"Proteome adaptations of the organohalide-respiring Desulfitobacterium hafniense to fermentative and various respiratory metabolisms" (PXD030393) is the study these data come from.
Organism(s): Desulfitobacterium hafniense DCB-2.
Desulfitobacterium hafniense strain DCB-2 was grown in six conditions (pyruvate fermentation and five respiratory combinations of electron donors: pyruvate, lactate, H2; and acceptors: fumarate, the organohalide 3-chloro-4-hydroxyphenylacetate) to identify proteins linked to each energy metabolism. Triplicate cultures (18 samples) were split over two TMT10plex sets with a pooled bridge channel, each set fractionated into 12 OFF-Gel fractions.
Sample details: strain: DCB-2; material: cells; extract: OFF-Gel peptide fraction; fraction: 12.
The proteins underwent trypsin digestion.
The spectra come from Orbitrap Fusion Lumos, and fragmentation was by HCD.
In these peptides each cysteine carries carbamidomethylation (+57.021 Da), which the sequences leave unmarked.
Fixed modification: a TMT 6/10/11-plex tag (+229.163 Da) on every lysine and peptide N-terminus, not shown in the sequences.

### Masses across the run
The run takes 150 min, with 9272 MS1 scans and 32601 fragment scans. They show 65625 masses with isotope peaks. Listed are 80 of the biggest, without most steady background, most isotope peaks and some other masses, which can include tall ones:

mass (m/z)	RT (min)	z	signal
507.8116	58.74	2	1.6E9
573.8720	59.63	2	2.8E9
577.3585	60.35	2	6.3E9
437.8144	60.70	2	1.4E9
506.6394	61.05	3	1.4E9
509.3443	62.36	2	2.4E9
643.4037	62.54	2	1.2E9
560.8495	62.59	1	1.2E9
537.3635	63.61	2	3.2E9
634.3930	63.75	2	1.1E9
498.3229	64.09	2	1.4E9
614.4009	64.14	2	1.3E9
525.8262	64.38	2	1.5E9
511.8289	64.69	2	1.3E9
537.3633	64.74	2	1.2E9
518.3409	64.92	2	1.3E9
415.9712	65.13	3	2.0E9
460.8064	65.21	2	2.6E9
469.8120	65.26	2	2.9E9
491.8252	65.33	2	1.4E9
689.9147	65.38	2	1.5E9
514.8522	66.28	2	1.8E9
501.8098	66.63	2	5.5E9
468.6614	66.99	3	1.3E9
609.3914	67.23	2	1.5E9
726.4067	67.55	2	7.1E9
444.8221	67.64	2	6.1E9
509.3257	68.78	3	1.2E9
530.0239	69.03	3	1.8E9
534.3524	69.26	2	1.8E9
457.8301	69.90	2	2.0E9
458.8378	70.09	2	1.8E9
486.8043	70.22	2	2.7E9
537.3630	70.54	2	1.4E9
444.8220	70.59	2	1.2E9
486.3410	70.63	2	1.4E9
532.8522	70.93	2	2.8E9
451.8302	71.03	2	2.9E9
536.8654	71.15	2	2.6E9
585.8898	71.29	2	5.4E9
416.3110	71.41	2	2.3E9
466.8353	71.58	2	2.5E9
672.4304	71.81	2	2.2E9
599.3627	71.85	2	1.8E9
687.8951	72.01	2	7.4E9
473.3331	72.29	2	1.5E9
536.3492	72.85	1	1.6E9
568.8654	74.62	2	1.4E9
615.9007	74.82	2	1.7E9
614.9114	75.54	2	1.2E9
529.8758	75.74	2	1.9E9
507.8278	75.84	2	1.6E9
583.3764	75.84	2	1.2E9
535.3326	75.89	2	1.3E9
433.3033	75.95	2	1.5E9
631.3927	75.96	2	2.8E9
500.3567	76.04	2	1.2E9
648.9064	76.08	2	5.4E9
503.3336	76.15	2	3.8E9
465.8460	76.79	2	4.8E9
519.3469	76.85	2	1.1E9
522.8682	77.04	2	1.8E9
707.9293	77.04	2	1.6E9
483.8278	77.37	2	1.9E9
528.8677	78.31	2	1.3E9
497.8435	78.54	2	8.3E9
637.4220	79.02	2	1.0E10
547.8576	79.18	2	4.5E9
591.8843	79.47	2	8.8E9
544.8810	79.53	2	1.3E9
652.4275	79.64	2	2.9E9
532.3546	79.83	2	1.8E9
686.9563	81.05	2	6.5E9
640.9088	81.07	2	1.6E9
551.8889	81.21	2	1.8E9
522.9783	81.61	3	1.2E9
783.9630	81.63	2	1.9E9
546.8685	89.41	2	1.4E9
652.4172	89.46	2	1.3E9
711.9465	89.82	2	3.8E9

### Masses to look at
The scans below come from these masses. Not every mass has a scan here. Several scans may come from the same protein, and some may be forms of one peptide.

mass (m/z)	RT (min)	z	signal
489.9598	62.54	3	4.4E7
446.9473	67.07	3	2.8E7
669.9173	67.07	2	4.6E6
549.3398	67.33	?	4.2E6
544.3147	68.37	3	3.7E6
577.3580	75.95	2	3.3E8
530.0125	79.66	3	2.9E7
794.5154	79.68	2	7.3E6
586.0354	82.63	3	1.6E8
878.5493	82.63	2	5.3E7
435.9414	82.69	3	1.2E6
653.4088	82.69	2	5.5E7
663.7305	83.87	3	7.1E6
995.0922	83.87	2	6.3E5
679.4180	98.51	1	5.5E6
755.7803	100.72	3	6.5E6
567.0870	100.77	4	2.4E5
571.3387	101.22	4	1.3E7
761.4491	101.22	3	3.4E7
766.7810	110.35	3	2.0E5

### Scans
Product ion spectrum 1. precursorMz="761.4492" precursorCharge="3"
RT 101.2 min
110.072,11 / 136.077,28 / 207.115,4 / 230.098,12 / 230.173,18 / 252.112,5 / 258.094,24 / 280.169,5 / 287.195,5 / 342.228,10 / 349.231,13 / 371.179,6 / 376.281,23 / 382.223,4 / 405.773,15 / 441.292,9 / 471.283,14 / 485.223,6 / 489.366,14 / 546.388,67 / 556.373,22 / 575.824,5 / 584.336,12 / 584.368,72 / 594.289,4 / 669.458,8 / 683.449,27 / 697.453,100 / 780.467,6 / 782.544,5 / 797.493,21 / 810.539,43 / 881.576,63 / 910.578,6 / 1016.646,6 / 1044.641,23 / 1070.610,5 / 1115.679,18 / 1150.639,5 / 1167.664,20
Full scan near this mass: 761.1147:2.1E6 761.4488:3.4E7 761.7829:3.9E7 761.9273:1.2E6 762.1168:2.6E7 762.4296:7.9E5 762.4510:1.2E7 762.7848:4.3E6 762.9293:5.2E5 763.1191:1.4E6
Peak assignments: 110.072: H immonium; 136.077: Y immonium; 230.098: int. PC-28; 230.173: cleaved tag; 252.112: int. NH; 258.094: int. PC; 287.195: b1; 342.228: y4(2+); 371.179: int. PCI; 376.281: y1; 471.283: b3; 485.223: int. PCIN; 489.366: y2; 546.388: y3; 556.373: a4; 575.824: y8-17(2+); 584.336: y8(2+); 584.368: b4; 669.458: a5; 683.449: y4; 697.453: b5; 780.467: y5-17; 782.544: a6; 797.493: y5; 810.539: b6; 881.576: b7; 910.578: y6; 1016.646: a8; 1044.641: b8; 1070.610: y7; 1115.679: b9; 1150.639: y8-17; 1167.664: y8
Best hit: GPSIIIAYAPCINHGLK, probability 0.99
Protein: Pyruvate:ferredoxin oxidoreductase (Dhaf_0054, B8FY18)

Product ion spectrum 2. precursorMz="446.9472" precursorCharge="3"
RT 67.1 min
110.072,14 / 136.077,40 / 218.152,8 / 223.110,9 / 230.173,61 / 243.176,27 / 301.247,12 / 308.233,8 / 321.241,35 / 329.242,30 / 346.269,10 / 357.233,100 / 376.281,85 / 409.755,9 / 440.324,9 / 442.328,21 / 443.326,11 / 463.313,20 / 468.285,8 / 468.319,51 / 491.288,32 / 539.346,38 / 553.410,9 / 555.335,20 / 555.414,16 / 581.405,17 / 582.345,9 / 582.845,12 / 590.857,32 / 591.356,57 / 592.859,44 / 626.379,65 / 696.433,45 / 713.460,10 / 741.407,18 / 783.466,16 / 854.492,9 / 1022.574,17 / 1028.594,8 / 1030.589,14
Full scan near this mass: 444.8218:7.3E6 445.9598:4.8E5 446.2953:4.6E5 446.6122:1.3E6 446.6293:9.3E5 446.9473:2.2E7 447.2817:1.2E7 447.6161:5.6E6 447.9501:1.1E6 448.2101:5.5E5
Peak assignments: 136.077: Y immonium; 230.173: cleaved tag; 243.176: b2(2+); 301.247: a1; 329.242: b1; 357.233: b4(2+); 376.281: y1; 468.319: b2-17; 539.346: y2; 581.405: b3-17; 626.379: y3; 696.433: b4-17; 713.460: b4; 741.407: y4; 783.466: b5-17; 854.492: y5
Best hit: VRLDSYK, probability 0.99
Protein: Pyruvate:ferredoxin oxidoreductase (Dhaf_0054, B8FY18)

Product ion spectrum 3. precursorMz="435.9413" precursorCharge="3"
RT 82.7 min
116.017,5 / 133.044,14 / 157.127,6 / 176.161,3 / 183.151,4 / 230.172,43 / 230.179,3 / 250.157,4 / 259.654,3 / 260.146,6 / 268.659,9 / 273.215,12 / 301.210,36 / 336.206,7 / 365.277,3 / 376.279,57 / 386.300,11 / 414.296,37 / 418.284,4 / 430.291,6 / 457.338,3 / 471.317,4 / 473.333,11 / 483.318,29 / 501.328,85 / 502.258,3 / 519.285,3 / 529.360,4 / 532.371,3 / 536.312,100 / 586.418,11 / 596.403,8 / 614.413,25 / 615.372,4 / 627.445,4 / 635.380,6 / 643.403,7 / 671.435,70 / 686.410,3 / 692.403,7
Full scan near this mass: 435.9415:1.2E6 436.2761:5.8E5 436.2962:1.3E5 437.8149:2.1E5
Peak assignments: 133.044: C(cam) immonium; 230.172: cleaved tag; 260.146: y2-17(2+); 268.659: y2(2+); 273.215: a1; 301.210: b1; 376.279: y1; 386.300: a2; 414.296: b2; 473.333: a3; 483.318: b3-18; 501.328: b3; 519.285: y2-17; 536.312: y2; 586.418: a4; 596.403: b4-18; 614.413: b4; 635.380: y3; 671.435: b5; 692.403: y4
Best hit: AISLGVCK, probability 0.99
Protein: Fructose-1,6-bisphosphate aldolase, class II (Dhaf_4839, B8FZ82)

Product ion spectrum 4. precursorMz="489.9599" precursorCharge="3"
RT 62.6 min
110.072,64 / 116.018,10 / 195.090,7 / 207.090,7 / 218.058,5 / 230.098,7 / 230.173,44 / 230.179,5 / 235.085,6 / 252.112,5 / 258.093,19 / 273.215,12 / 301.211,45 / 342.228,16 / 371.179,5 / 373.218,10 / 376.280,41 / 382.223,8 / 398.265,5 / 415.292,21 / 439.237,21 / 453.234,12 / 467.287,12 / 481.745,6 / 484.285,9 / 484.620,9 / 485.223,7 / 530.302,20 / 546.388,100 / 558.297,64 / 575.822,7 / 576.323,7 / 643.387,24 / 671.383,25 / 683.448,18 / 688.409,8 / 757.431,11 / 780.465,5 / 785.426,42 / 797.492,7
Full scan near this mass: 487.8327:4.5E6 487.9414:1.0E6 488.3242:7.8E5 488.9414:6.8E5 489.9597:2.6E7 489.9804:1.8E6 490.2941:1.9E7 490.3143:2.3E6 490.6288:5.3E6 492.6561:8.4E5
Compared with scan 1, the neutral mass is about 814.47 Da lighter. Recurring here: scan 1's y1, y3, y4, y4(2+) and y5. Moved by the same mass: that scan's b9 to 301.211 (b1 here).
Peak assignments: 110.072: H immonium; 195.090: int. HG; 230.098: int. PC-28; 230.173: cleaved tag; 252.112: int. NH; 258.093: int. PC; 273.215: a1; 301.211: b1; 342.228: y4(2+); 371.179: int. PCI; 376.280: y1; 398.265: b2; 453.234: b6-17(2+); 481.745: b7-17(2+); 484.285: precursor-17(3+); 484.620: precursor-17(3+)+i; 485.223: int. PCIN; 530.302: a3; 546.388: y3; 558.297: b3; 575.822: y8-17(2+); 576.323: y8-17(2+)+i; 643.387: a4; 671.383: b4; 683.448: y4; 757.431: a5; 780.465: y5-17; 785.426: b5; 797.492: y5
Best hit: APCINHGLK, probability 0.99
Protein: Pyruvate:ferredoxin oxidoreductase (Dhaf_0054, B8FY18)

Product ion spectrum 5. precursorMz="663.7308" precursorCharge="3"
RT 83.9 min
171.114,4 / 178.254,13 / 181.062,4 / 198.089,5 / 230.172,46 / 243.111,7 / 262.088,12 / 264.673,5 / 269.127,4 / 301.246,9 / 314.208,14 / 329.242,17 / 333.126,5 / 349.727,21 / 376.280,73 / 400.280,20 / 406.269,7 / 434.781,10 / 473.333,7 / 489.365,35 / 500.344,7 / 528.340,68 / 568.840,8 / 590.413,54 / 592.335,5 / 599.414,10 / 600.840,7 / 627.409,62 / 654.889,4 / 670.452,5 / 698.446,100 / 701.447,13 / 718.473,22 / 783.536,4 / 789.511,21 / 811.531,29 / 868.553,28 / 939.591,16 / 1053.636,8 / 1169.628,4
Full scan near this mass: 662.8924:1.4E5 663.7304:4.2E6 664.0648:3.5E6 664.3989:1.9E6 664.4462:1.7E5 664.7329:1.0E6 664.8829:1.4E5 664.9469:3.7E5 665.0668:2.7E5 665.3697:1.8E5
Peak assignments: 171.114: int. VA; 230.172: cleaved tag; 243.111: int. GAN; 262.088: int. NM[+15.9949]; 301.246: a1; 329.242: b1; 333.126: int. ANM[+15.9949]; 376.280: y1; 400.280: b2; 489.365: y2; 500.344: a3; 528.340: b3; 590.413: y3; 599.414: a4; 627.409: b4; 670.452: a5; 698.446: b5; 701.447: y4-17; 718.473: y4; 783.536: a6; 789.511: y5; 811.531: b6; 868.553: b7; 939.591: b8; 1053.636: b9
Best hit: VAQVALGANM[+15.9949]AQTIK, probability 0.99
Protein: Pyruvate:ferredoxin oxidoreductase (Dhaf_0054, B8FY18)

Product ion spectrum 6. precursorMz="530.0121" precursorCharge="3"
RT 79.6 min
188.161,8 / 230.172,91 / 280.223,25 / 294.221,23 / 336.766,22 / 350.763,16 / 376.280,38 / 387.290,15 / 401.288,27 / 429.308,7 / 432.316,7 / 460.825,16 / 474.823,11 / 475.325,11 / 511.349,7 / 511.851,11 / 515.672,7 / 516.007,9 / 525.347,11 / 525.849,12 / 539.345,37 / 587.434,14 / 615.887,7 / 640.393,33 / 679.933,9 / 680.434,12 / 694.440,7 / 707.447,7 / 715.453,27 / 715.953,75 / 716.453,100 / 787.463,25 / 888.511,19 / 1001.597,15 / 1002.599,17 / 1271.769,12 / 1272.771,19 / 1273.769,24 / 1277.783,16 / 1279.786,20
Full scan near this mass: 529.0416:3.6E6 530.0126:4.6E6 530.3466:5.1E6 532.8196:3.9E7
Peak assignments: 230.172: cleaved tag; 294.221: b1(2+); 350.763: b2(2+); 376.280: y1; 401.288: b3(2+); 474.823: b4(2+); 475.325: b4(2+)+i; 525.347: b5(2+); 525.849: b5(2+)+i; 539.345: y2; 587.434: b1; 640.393: y3; 787.463: y4; 888.511: y5; 1001.597: y6; 1002.599: y6+i
Best hit: KLTFTYK, probability 0.99
Protein: Thioesterase superfamily protein (Dhaf_2748, B8FWG2)

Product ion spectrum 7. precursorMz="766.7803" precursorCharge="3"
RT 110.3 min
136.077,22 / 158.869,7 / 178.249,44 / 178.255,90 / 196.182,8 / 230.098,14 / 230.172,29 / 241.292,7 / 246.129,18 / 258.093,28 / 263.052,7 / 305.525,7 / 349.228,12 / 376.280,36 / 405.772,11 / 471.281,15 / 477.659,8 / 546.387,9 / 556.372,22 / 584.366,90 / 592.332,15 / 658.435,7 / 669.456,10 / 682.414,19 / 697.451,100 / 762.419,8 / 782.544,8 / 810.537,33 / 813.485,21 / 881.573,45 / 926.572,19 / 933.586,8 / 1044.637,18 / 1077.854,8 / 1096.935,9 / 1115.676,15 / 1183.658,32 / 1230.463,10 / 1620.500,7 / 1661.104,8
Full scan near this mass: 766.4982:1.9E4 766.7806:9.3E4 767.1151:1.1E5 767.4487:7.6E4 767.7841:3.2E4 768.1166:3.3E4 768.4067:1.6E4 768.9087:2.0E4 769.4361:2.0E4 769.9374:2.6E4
Relative to scan 1, this peptide measures about 15.99 Da heavier. Recurring here: scan 1's b4, b5, b6, b7, b8, b9, y1 and y3. Moved by the same mass, divided by the ion's charge: that scan's y5 to 813.485, y6 to 926.572, y8 to 1183.658, y8(2+) to 592.332.
Peak assignments: 136.077: Y immonium; 230.098: int. PC-28; 230.172: cleaved tag; 258.093: int. PC; 376.280: y1; 471.281: b3; 546.387: y3; 556.372: a4; 584.366: b4; 592.332: y8(2+); 669.456: a5; 682.414: y4-17; 697.451: b5; 782.544: a6; 810.537: b6; 813.485: y5; 881.573: b7; 926.572: y6; 1044.637: b8; 1115.676: b9; 1183.658: y8
Best hit: GPSIIIAYAPCINH[+15.9949]GLK, probability 0.75
Protein: Pyruvate:ferredoxin oxidoreductase (Dhaf_0054, B8FY18), if the peptide is right

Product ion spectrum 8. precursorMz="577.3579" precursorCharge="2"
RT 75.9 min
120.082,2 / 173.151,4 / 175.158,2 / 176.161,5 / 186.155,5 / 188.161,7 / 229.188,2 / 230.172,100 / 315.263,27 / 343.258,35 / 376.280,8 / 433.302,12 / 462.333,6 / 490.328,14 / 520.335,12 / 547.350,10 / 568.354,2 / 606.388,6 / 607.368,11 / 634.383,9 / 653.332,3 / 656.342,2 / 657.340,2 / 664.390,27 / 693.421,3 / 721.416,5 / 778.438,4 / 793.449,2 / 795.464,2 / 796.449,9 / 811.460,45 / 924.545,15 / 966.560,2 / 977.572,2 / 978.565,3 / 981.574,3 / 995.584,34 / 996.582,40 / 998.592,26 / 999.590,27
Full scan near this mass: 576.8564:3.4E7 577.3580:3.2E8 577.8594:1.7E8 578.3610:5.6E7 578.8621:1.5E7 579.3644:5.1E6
Peak assignments: 120.082: F immonium; 230.172: cleaved tag; 315.263: a1; 343.258: b1; 376.280: y1; 433.302: y2; 462.333: a2; 490.328: b2; 520.335: y3; 547.350: b3; 568.354: precursor-18(2+); 606.388: a4; 607.368: y4; 634.383: b4; 664.390: y5; 693.421: a5; 721.416: b5; 778.438: b6; 793.449: y6-18; 811.460: y6
Best hit: LFGSSGK, probability 0.99
Protein: Fructose-1,6-bisphosphate aldolase, class II (Dhaf_4839, B8FZ82)

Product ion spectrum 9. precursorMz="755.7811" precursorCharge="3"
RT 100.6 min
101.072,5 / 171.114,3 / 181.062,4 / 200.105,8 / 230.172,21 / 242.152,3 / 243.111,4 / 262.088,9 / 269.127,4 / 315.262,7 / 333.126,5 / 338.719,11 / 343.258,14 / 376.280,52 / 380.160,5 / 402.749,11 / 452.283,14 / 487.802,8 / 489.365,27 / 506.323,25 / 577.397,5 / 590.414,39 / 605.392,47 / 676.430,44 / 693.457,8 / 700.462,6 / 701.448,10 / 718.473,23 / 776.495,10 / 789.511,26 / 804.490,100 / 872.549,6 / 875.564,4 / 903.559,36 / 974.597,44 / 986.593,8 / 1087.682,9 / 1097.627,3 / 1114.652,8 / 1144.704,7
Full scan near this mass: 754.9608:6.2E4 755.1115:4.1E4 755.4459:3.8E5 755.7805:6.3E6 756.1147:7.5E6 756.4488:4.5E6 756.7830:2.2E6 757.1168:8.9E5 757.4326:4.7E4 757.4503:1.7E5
Compared with scan 5, this peptide measures about 276.15 Da heavier. The peaks in common include that scan's y1, y2, y3, y4 and y5. Shifted by that mass: scan 5's b1 to 605.392 (b3 here), b2 to 676.430 (b4 here), b3 to 804.490 (b5 here), b4 to 903.559 (b6 here), b5 to 974.597 (b7 here).
Peak assignments: 101.072: Q immonium; 171.114: int. VA; 200.105: int. AQ; 230.172: cleaved tag; 242.152: int. ALG; 243.111: int. GAN; 262.088: int. NM[+15.9949]; 315.262: a1; 333.126: int. ANM[+15.9949]; 343.258: b1; 376.280: y1; 489.365: y2; 506.323: b2; 577.397: a3; 590.414: y3; 605.392: b3; 676.430: b4; 700.462: y4-18; 701.448: y4-17; 718.473: y4; 776.495: a5; 789.511: y5; 804.490: b5; 872.549: y6-64; 875.564: a6; 903.559: b6; 974.597: b7; 986.593: y7-64; 1087.682: b8; 1114.652: y9-64; 1144.704: b9
Best hit: IYVAQVALGANM[+15.9949]AQTIK, probability 0.99
Protein: Pyruvate:ferredoxin oxidoreductase (Dhaf_0054, B8FY18)

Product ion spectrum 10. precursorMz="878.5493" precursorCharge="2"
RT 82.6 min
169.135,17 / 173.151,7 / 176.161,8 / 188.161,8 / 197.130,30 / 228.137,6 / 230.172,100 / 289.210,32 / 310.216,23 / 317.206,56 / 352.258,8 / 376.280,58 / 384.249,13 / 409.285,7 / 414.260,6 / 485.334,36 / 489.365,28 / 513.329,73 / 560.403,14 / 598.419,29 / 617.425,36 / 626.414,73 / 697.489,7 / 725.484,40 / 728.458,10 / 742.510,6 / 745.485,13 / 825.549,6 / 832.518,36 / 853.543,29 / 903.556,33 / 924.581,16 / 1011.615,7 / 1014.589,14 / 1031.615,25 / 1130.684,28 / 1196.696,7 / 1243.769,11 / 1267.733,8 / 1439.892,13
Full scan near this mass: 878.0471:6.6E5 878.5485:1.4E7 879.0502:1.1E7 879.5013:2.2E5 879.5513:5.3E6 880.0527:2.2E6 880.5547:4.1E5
Peak assignments: 169.135: int. PV-28; 197.130: int. PV; 228.137: int. VQ; 230.172: cleaved tag; 289.210: a1; 310.216: int. PVI; 317.206: b1; 376.280: y1; 409.285: int. PVIV; 414.260: b2; 485.334: a3; 489.365: y2; 513.329: b3; 560.403: y3; 598.419: a4; 617.425: y4; 626.414: b4; 697.489: a5; 725.484: b5; 728.458: y5-17; 745.485: y5; 825.549: a6; 832.518: y6; 853.543: b6; 903.556: y7; 924.581: b7; 1011.615: b8; 1014.589: y8-17; 1031.615: y8; 1130.684: y9; 1196.696: b10; 1243.769: y10; 1267.733: b11; 1439.892: y12
Best hit: SPVIVQASQGAIK, probability 0.99
Protein: Fructose-1,6-bisphosphate aldolase, class II (Dhaf_4839, B8FZ82)

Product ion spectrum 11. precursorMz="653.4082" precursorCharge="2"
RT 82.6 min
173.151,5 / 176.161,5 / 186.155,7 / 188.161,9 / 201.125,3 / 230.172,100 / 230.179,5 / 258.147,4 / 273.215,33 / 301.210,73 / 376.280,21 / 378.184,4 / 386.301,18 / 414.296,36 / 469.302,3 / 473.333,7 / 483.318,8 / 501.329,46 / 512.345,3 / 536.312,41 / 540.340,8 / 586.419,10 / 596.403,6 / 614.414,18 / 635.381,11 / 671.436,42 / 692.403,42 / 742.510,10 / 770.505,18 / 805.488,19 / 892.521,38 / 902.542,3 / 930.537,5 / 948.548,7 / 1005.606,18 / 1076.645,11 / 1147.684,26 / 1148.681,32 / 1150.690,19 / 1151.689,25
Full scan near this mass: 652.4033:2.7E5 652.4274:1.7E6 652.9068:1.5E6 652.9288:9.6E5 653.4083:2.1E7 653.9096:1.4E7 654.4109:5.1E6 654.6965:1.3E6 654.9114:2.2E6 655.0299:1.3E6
The same neutral mass as scan 3, at another charge and at about the same time. Shared peaks include that scan's b2, b3, b4, b5, y1, y2, y3 and y4.
Peak assignments: 201.125: int. IS; 230.172: cleaved tag; 258.147: int. SLG; 273.215: a1; 301.210: b1; 376.280: y1; 386.301: a2; 414.296: b2; 473.333: a3; 483.318: b3-18; 501.329: b3; 536.312: y2; 586.419: a4; 596.403: b4-18; 614.414: b4; 635.381: y3; 671.436: b5; 692.403: y4; 742.510: a6; 770.505: b6; 805.488: y5; 892.521: y6; 902.542: a7; 930.537: b7; 1005.606: y7
Best hit: AISLGVCK, probability 0.99
Protein: Fructose-1,6-bisphosphate aldolase, class II (Dhaf_4839, B8FZ82)

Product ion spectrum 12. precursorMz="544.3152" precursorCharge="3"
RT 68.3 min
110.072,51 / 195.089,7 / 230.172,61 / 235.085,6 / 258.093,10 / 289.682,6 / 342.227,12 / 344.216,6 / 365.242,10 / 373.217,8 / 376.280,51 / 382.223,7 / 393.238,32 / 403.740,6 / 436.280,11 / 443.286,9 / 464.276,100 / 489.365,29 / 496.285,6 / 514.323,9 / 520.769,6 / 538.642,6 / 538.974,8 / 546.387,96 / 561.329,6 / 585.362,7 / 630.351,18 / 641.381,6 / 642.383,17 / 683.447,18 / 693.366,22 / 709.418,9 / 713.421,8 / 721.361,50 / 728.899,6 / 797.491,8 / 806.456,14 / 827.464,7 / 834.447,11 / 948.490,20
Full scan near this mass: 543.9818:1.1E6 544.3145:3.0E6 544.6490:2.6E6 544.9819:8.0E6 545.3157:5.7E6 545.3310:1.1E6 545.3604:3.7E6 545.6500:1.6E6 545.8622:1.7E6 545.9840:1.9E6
Against scan 4, the neutral mass is about 163.07 Da heavier. Shared peaks include that scan's y1, y3, y4, y4(2+) and y5. Moved by the same mass: scan 4's b1 to 464.276 (b2 here), b2 to 561.329 (b3 here), b3 to 721.361 (b4 here), b4 to 834.447 (b5 here), b5 to 948.490 (b6 here).
Peak assignments: 110.072: H immonium; 195.089: int. HG; 230.172: cleaved tag; 258.093: int. PC; 342.227: y4(2+); 365.242: a1; 376.280: y1; 393.238: b1; 436.280: a2; 464.276: b2; 489.365: y2; 538.642: precursor-17(3+); 538.974: precursor-17(3+)+i; 546.387: y3; 561.329: b3; 683.447: y4; 693.366: a4; 721.361: b4; 797.491: y5; 806.456: a5; 834.447: b5; 948.490: b6
Best hit: YAPCINHGLK, probability 0.99
Protein: Pyruvate:ferredoxin oxidoreductase (Dhaf_0054, B8FY18)

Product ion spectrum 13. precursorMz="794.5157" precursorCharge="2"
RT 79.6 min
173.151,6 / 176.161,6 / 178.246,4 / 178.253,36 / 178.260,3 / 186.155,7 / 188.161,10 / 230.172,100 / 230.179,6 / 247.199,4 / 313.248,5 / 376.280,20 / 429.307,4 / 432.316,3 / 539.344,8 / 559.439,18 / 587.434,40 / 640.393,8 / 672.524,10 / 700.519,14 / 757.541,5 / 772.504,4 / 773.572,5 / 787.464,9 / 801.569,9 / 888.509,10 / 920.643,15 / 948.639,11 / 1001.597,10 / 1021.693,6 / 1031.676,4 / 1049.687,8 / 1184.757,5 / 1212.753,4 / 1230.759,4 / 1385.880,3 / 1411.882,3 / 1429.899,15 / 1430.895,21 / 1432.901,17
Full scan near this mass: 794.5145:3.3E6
Same neutral mass as scan 6, in a different charge state and at about the same time. The peaks in common include scan 6's b1, y1, y2, y3, y4, y5 and y6.
Peak assignments: 230.172: cleaved tag; 376.280: y1; 539.344: y2; 559.439: a1; 587.434: b1; 640.393: y3; 672.524: a2; 700.519: b2; 773.572: a3; 787.464: y4; 801.569: b3; 888.509: y5; 920.643: a4; 948.639: b4; 1001.597: y6; 1021.693: a5; 1031.676: b5-18; 1049.687: b5; 1184.757: a6; 1212.753: b6
Best hit: KLTFTYK, probability 0.99
Protein: Thioesterase superfamily protein (Dhaf_2748, B8FWG2)

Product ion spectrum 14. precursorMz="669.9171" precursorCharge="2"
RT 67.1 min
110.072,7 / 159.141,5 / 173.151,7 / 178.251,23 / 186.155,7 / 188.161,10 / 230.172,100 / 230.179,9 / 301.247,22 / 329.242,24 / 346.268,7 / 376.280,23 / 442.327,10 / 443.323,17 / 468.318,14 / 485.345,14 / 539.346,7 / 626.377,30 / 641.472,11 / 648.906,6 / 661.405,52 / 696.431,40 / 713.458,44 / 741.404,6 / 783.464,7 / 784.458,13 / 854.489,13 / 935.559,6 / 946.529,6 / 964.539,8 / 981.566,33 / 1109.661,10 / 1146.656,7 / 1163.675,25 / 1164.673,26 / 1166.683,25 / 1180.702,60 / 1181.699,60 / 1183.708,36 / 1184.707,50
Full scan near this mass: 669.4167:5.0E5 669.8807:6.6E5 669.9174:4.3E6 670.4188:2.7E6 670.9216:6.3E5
The same neutral mass as scan 2, at another charge and at about the same time. The peaks in common include scan 2's b1, b4, y1, y2, y3, y4 and y5.
Peak assignments: 230.172: cleaved tag; 301.247: a1; 329.242: b1; 376.280: y1; 468.318: b2-17; 485.345: b2; 539.346: y2; 626.377: y3; 661.405: precursor-17(2+); 696.431: b4-17; 713.458: b4; 741.404: y4; 783.464: b5-17; 854.489: y5; 946.529: b6-17
Best hit: VRLDSYK, probability 0.99
Protein: Pyruvate:ferredoxin oxidoreductase (Dhaf_0054, B8FY18)

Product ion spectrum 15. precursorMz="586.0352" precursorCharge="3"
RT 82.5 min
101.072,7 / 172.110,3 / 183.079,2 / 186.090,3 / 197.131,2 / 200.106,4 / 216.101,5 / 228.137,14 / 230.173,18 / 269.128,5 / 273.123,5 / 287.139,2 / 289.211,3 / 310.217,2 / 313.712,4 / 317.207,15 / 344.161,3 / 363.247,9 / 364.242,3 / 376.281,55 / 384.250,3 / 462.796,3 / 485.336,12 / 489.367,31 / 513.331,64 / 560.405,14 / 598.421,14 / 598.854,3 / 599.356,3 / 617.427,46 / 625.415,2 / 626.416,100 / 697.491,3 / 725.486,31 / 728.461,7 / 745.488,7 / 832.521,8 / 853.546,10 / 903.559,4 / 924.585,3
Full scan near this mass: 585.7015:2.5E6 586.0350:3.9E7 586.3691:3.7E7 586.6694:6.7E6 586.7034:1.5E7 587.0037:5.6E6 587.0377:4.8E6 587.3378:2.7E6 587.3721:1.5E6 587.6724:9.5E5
Same neutral mass as scan 10, in a different charge state and at about the same time. Shared peaks include that scan's b7, y1, y2, y3, y4, y5, y6 and y7.
Peak assignments: 101.072: Q immonium; 172.110: int. QA-28; 186.090: int. QG; 197.131: int. PV; 200.106: int. QA; 216.101: int. SQ; 228.137: int. VQ; 230.173: cleaved tag; 269.128: int. QAS-18; 273.123: int. SQG; 287.139: int. QAS; 289.211: a1; 310.217: int. PVI; 317.207: b1; 344.161: int. ASQG; 376.281: y1; 485.336: a3; 489.367: y2; 513.331: b3; 560.405: y3; 598.421: a4; 617.427: y4; 626.416: b4; 697.491: a5; 725.486: b5; 728.461: y5-17; 745.488: y5; 832.521: y6; 853.546: b6; 903.559: y7; 924.585: b7
Best hit: SPVIVQASQGAIK, probability 0.99
Protein: Fructose-1,6-bisphosphate aldolase, class II (Dhaf_4839, B8FZ82)

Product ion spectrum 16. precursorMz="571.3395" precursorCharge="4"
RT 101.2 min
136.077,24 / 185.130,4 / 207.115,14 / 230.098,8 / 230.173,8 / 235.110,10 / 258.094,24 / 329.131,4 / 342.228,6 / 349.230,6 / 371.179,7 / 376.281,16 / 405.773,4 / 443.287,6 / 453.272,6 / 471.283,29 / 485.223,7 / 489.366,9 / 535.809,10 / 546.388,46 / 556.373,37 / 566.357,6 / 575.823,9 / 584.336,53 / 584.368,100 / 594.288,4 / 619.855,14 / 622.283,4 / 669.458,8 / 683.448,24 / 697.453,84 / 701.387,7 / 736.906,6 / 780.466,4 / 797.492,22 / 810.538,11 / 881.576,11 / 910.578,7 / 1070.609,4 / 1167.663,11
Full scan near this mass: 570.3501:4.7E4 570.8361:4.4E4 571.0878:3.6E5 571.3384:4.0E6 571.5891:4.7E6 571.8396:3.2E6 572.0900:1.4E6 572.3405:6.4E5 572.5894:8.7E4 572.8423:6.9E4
The same neutral mass as scan 1, in a different charge state and at about the same time. Shared peaks include scan 1's y3, y4, y4(2+), y5, y6, y7, y8 and y8(2+).
Peak assignments: 136.077: Y immonium; 185.130: int. IA; 207.115: int. AY-28; 230.098: int. PC-28; 230.173: cleaved tag; 235.110: int. AY; 258.094: int. PC; 329.131: int. APC; 342.228: y4(2+); 371.179: int. PCI; 376.281: y1; 443.287: a3; 453.272: b3-18; 471.283: b3; 485.223: int. PCIN; 489.366: y2; 535.809: y7(2+); 546.388: y3; 556.373: a4; 566.357: b4-18; 575.823: y8-17(2+); 584.336: y8(2+); 584.368: b4; 619.855: y9(2+); 622.283: int. PCINH; 669.458: a5; 683.448: y4; 697.453: b5; 701.387: y10(2+); 736.906: y11(2+); 780.466: y5-17; 797.492: y5; 810.538: b6; 881.576: b7; 910.578: y6; 1070.609: y7; 1167.663: y8
Best hit: GPSIIIAYAPCINHGLK, probability 0.99
Protein: Pyruvate:ferredoxin oxidoreductase (Dhaf_0054, B8FY18)

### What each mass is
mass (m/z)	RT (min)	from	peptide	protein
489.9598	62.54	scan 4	APCINHGLK	Pyruvate:ferredoxin oxidoreductase (B8FY18)
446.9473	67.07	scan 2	VRLDSYK	Pyruvate:ferredoxin oxidoreductase (B8FY18)
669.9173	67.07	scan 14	VRLDSYK	Pyruvate:ferredoxin oxidoreductase (B8FY18)
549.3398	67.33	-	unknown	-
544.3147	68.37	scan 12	YAPCINHGLK	Pyruvate:ferredoxin oxidoreductase (B8FY18)
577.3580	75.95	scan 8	LFGSSGK	Fructose-1,6-bisphosphate aldolase, class II (B8FZ82)
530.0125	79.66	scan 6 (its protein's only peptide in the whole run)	KLTFTYK	Thioesterase superfamily protein (B8FWG2) (rests on one peptide)
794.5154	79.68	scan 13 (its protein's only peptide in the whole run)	KLTFTYK	Thioesterase superfamily protein (B8FWG2) (rests on one peptide)
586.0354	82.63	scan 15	SPVIVQASQGAIK	Fructose-1,6-bisphosphate aldolase, class II (B8FZ82)
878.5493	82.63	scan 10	SPVIVQASQGAIK	Fructose-1,6-bisphosphate aldolase, class II (B8FZ82)
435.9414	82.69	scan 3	AISLGVCK	Fructose-1,6-bisphosphate aldolase, class II (B8FZ82)
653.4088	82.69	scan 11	AISLGVCK	Fructose-1,6-bisphosphate aldolase, class II (B8FZ82)
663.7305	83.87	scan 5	VAQVALGANM[+15.9949]AQTIK	Pyruvate:ferredoxin oxidoreductase (B8FY18)
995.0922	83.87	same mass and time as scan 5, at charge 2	VAQVALGANM[+15.9949]AQTIK	Pyruvate:ferredoxin oxidoreductase (B8FY18)
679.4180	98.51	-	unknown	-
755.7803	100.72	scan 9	IYVAQVALGANM[+15.9949]AQTIK	Pyruvate:ferredoxin oxidoreductase (B8FY18)
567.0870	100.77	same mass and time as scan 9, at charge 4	IYVAQVALGANM[+15.9949]AQTIK	Pyruvate:ferredoxin oxidoreductase (B8FY18)
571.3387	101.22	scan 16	GPSIIIAYAPCINHGLK	Pyruvate:ferredoxin oxidoreductase (B8FY18)
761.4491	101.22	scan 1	GPSIIIAYAPCINHGLK	Pyruvate:ferredoxin oxidoreductase (B8FY18)
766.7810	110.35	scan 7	GPSIIIAYAPCINH[+15.9949]GLK (uncertain)	Pyruvate:ferredoxin oxidoreductase (B8FY18), if the peptide is right

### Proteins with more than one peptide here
- Scans 1, 2, 4, 5, 9, 12, 14 and 16: 6 peptides of Pyruvate:ferredoxin oxidoreductase (Dhaf_0054, B8FY18). These scans cover residues 1039-1055, 1065-1081 and 1162-1168 of its 1176 residues. Scan 7 may belong here too.
- Scans 3, 8, 10, 11 and 15: 3 peptides of Fructose-1,6-bisphosphate aldolase, class II (Dhaf_4839, B8FZ82). These scans cover residues 43-55, 221-228 and 277-283 of its 284 residues.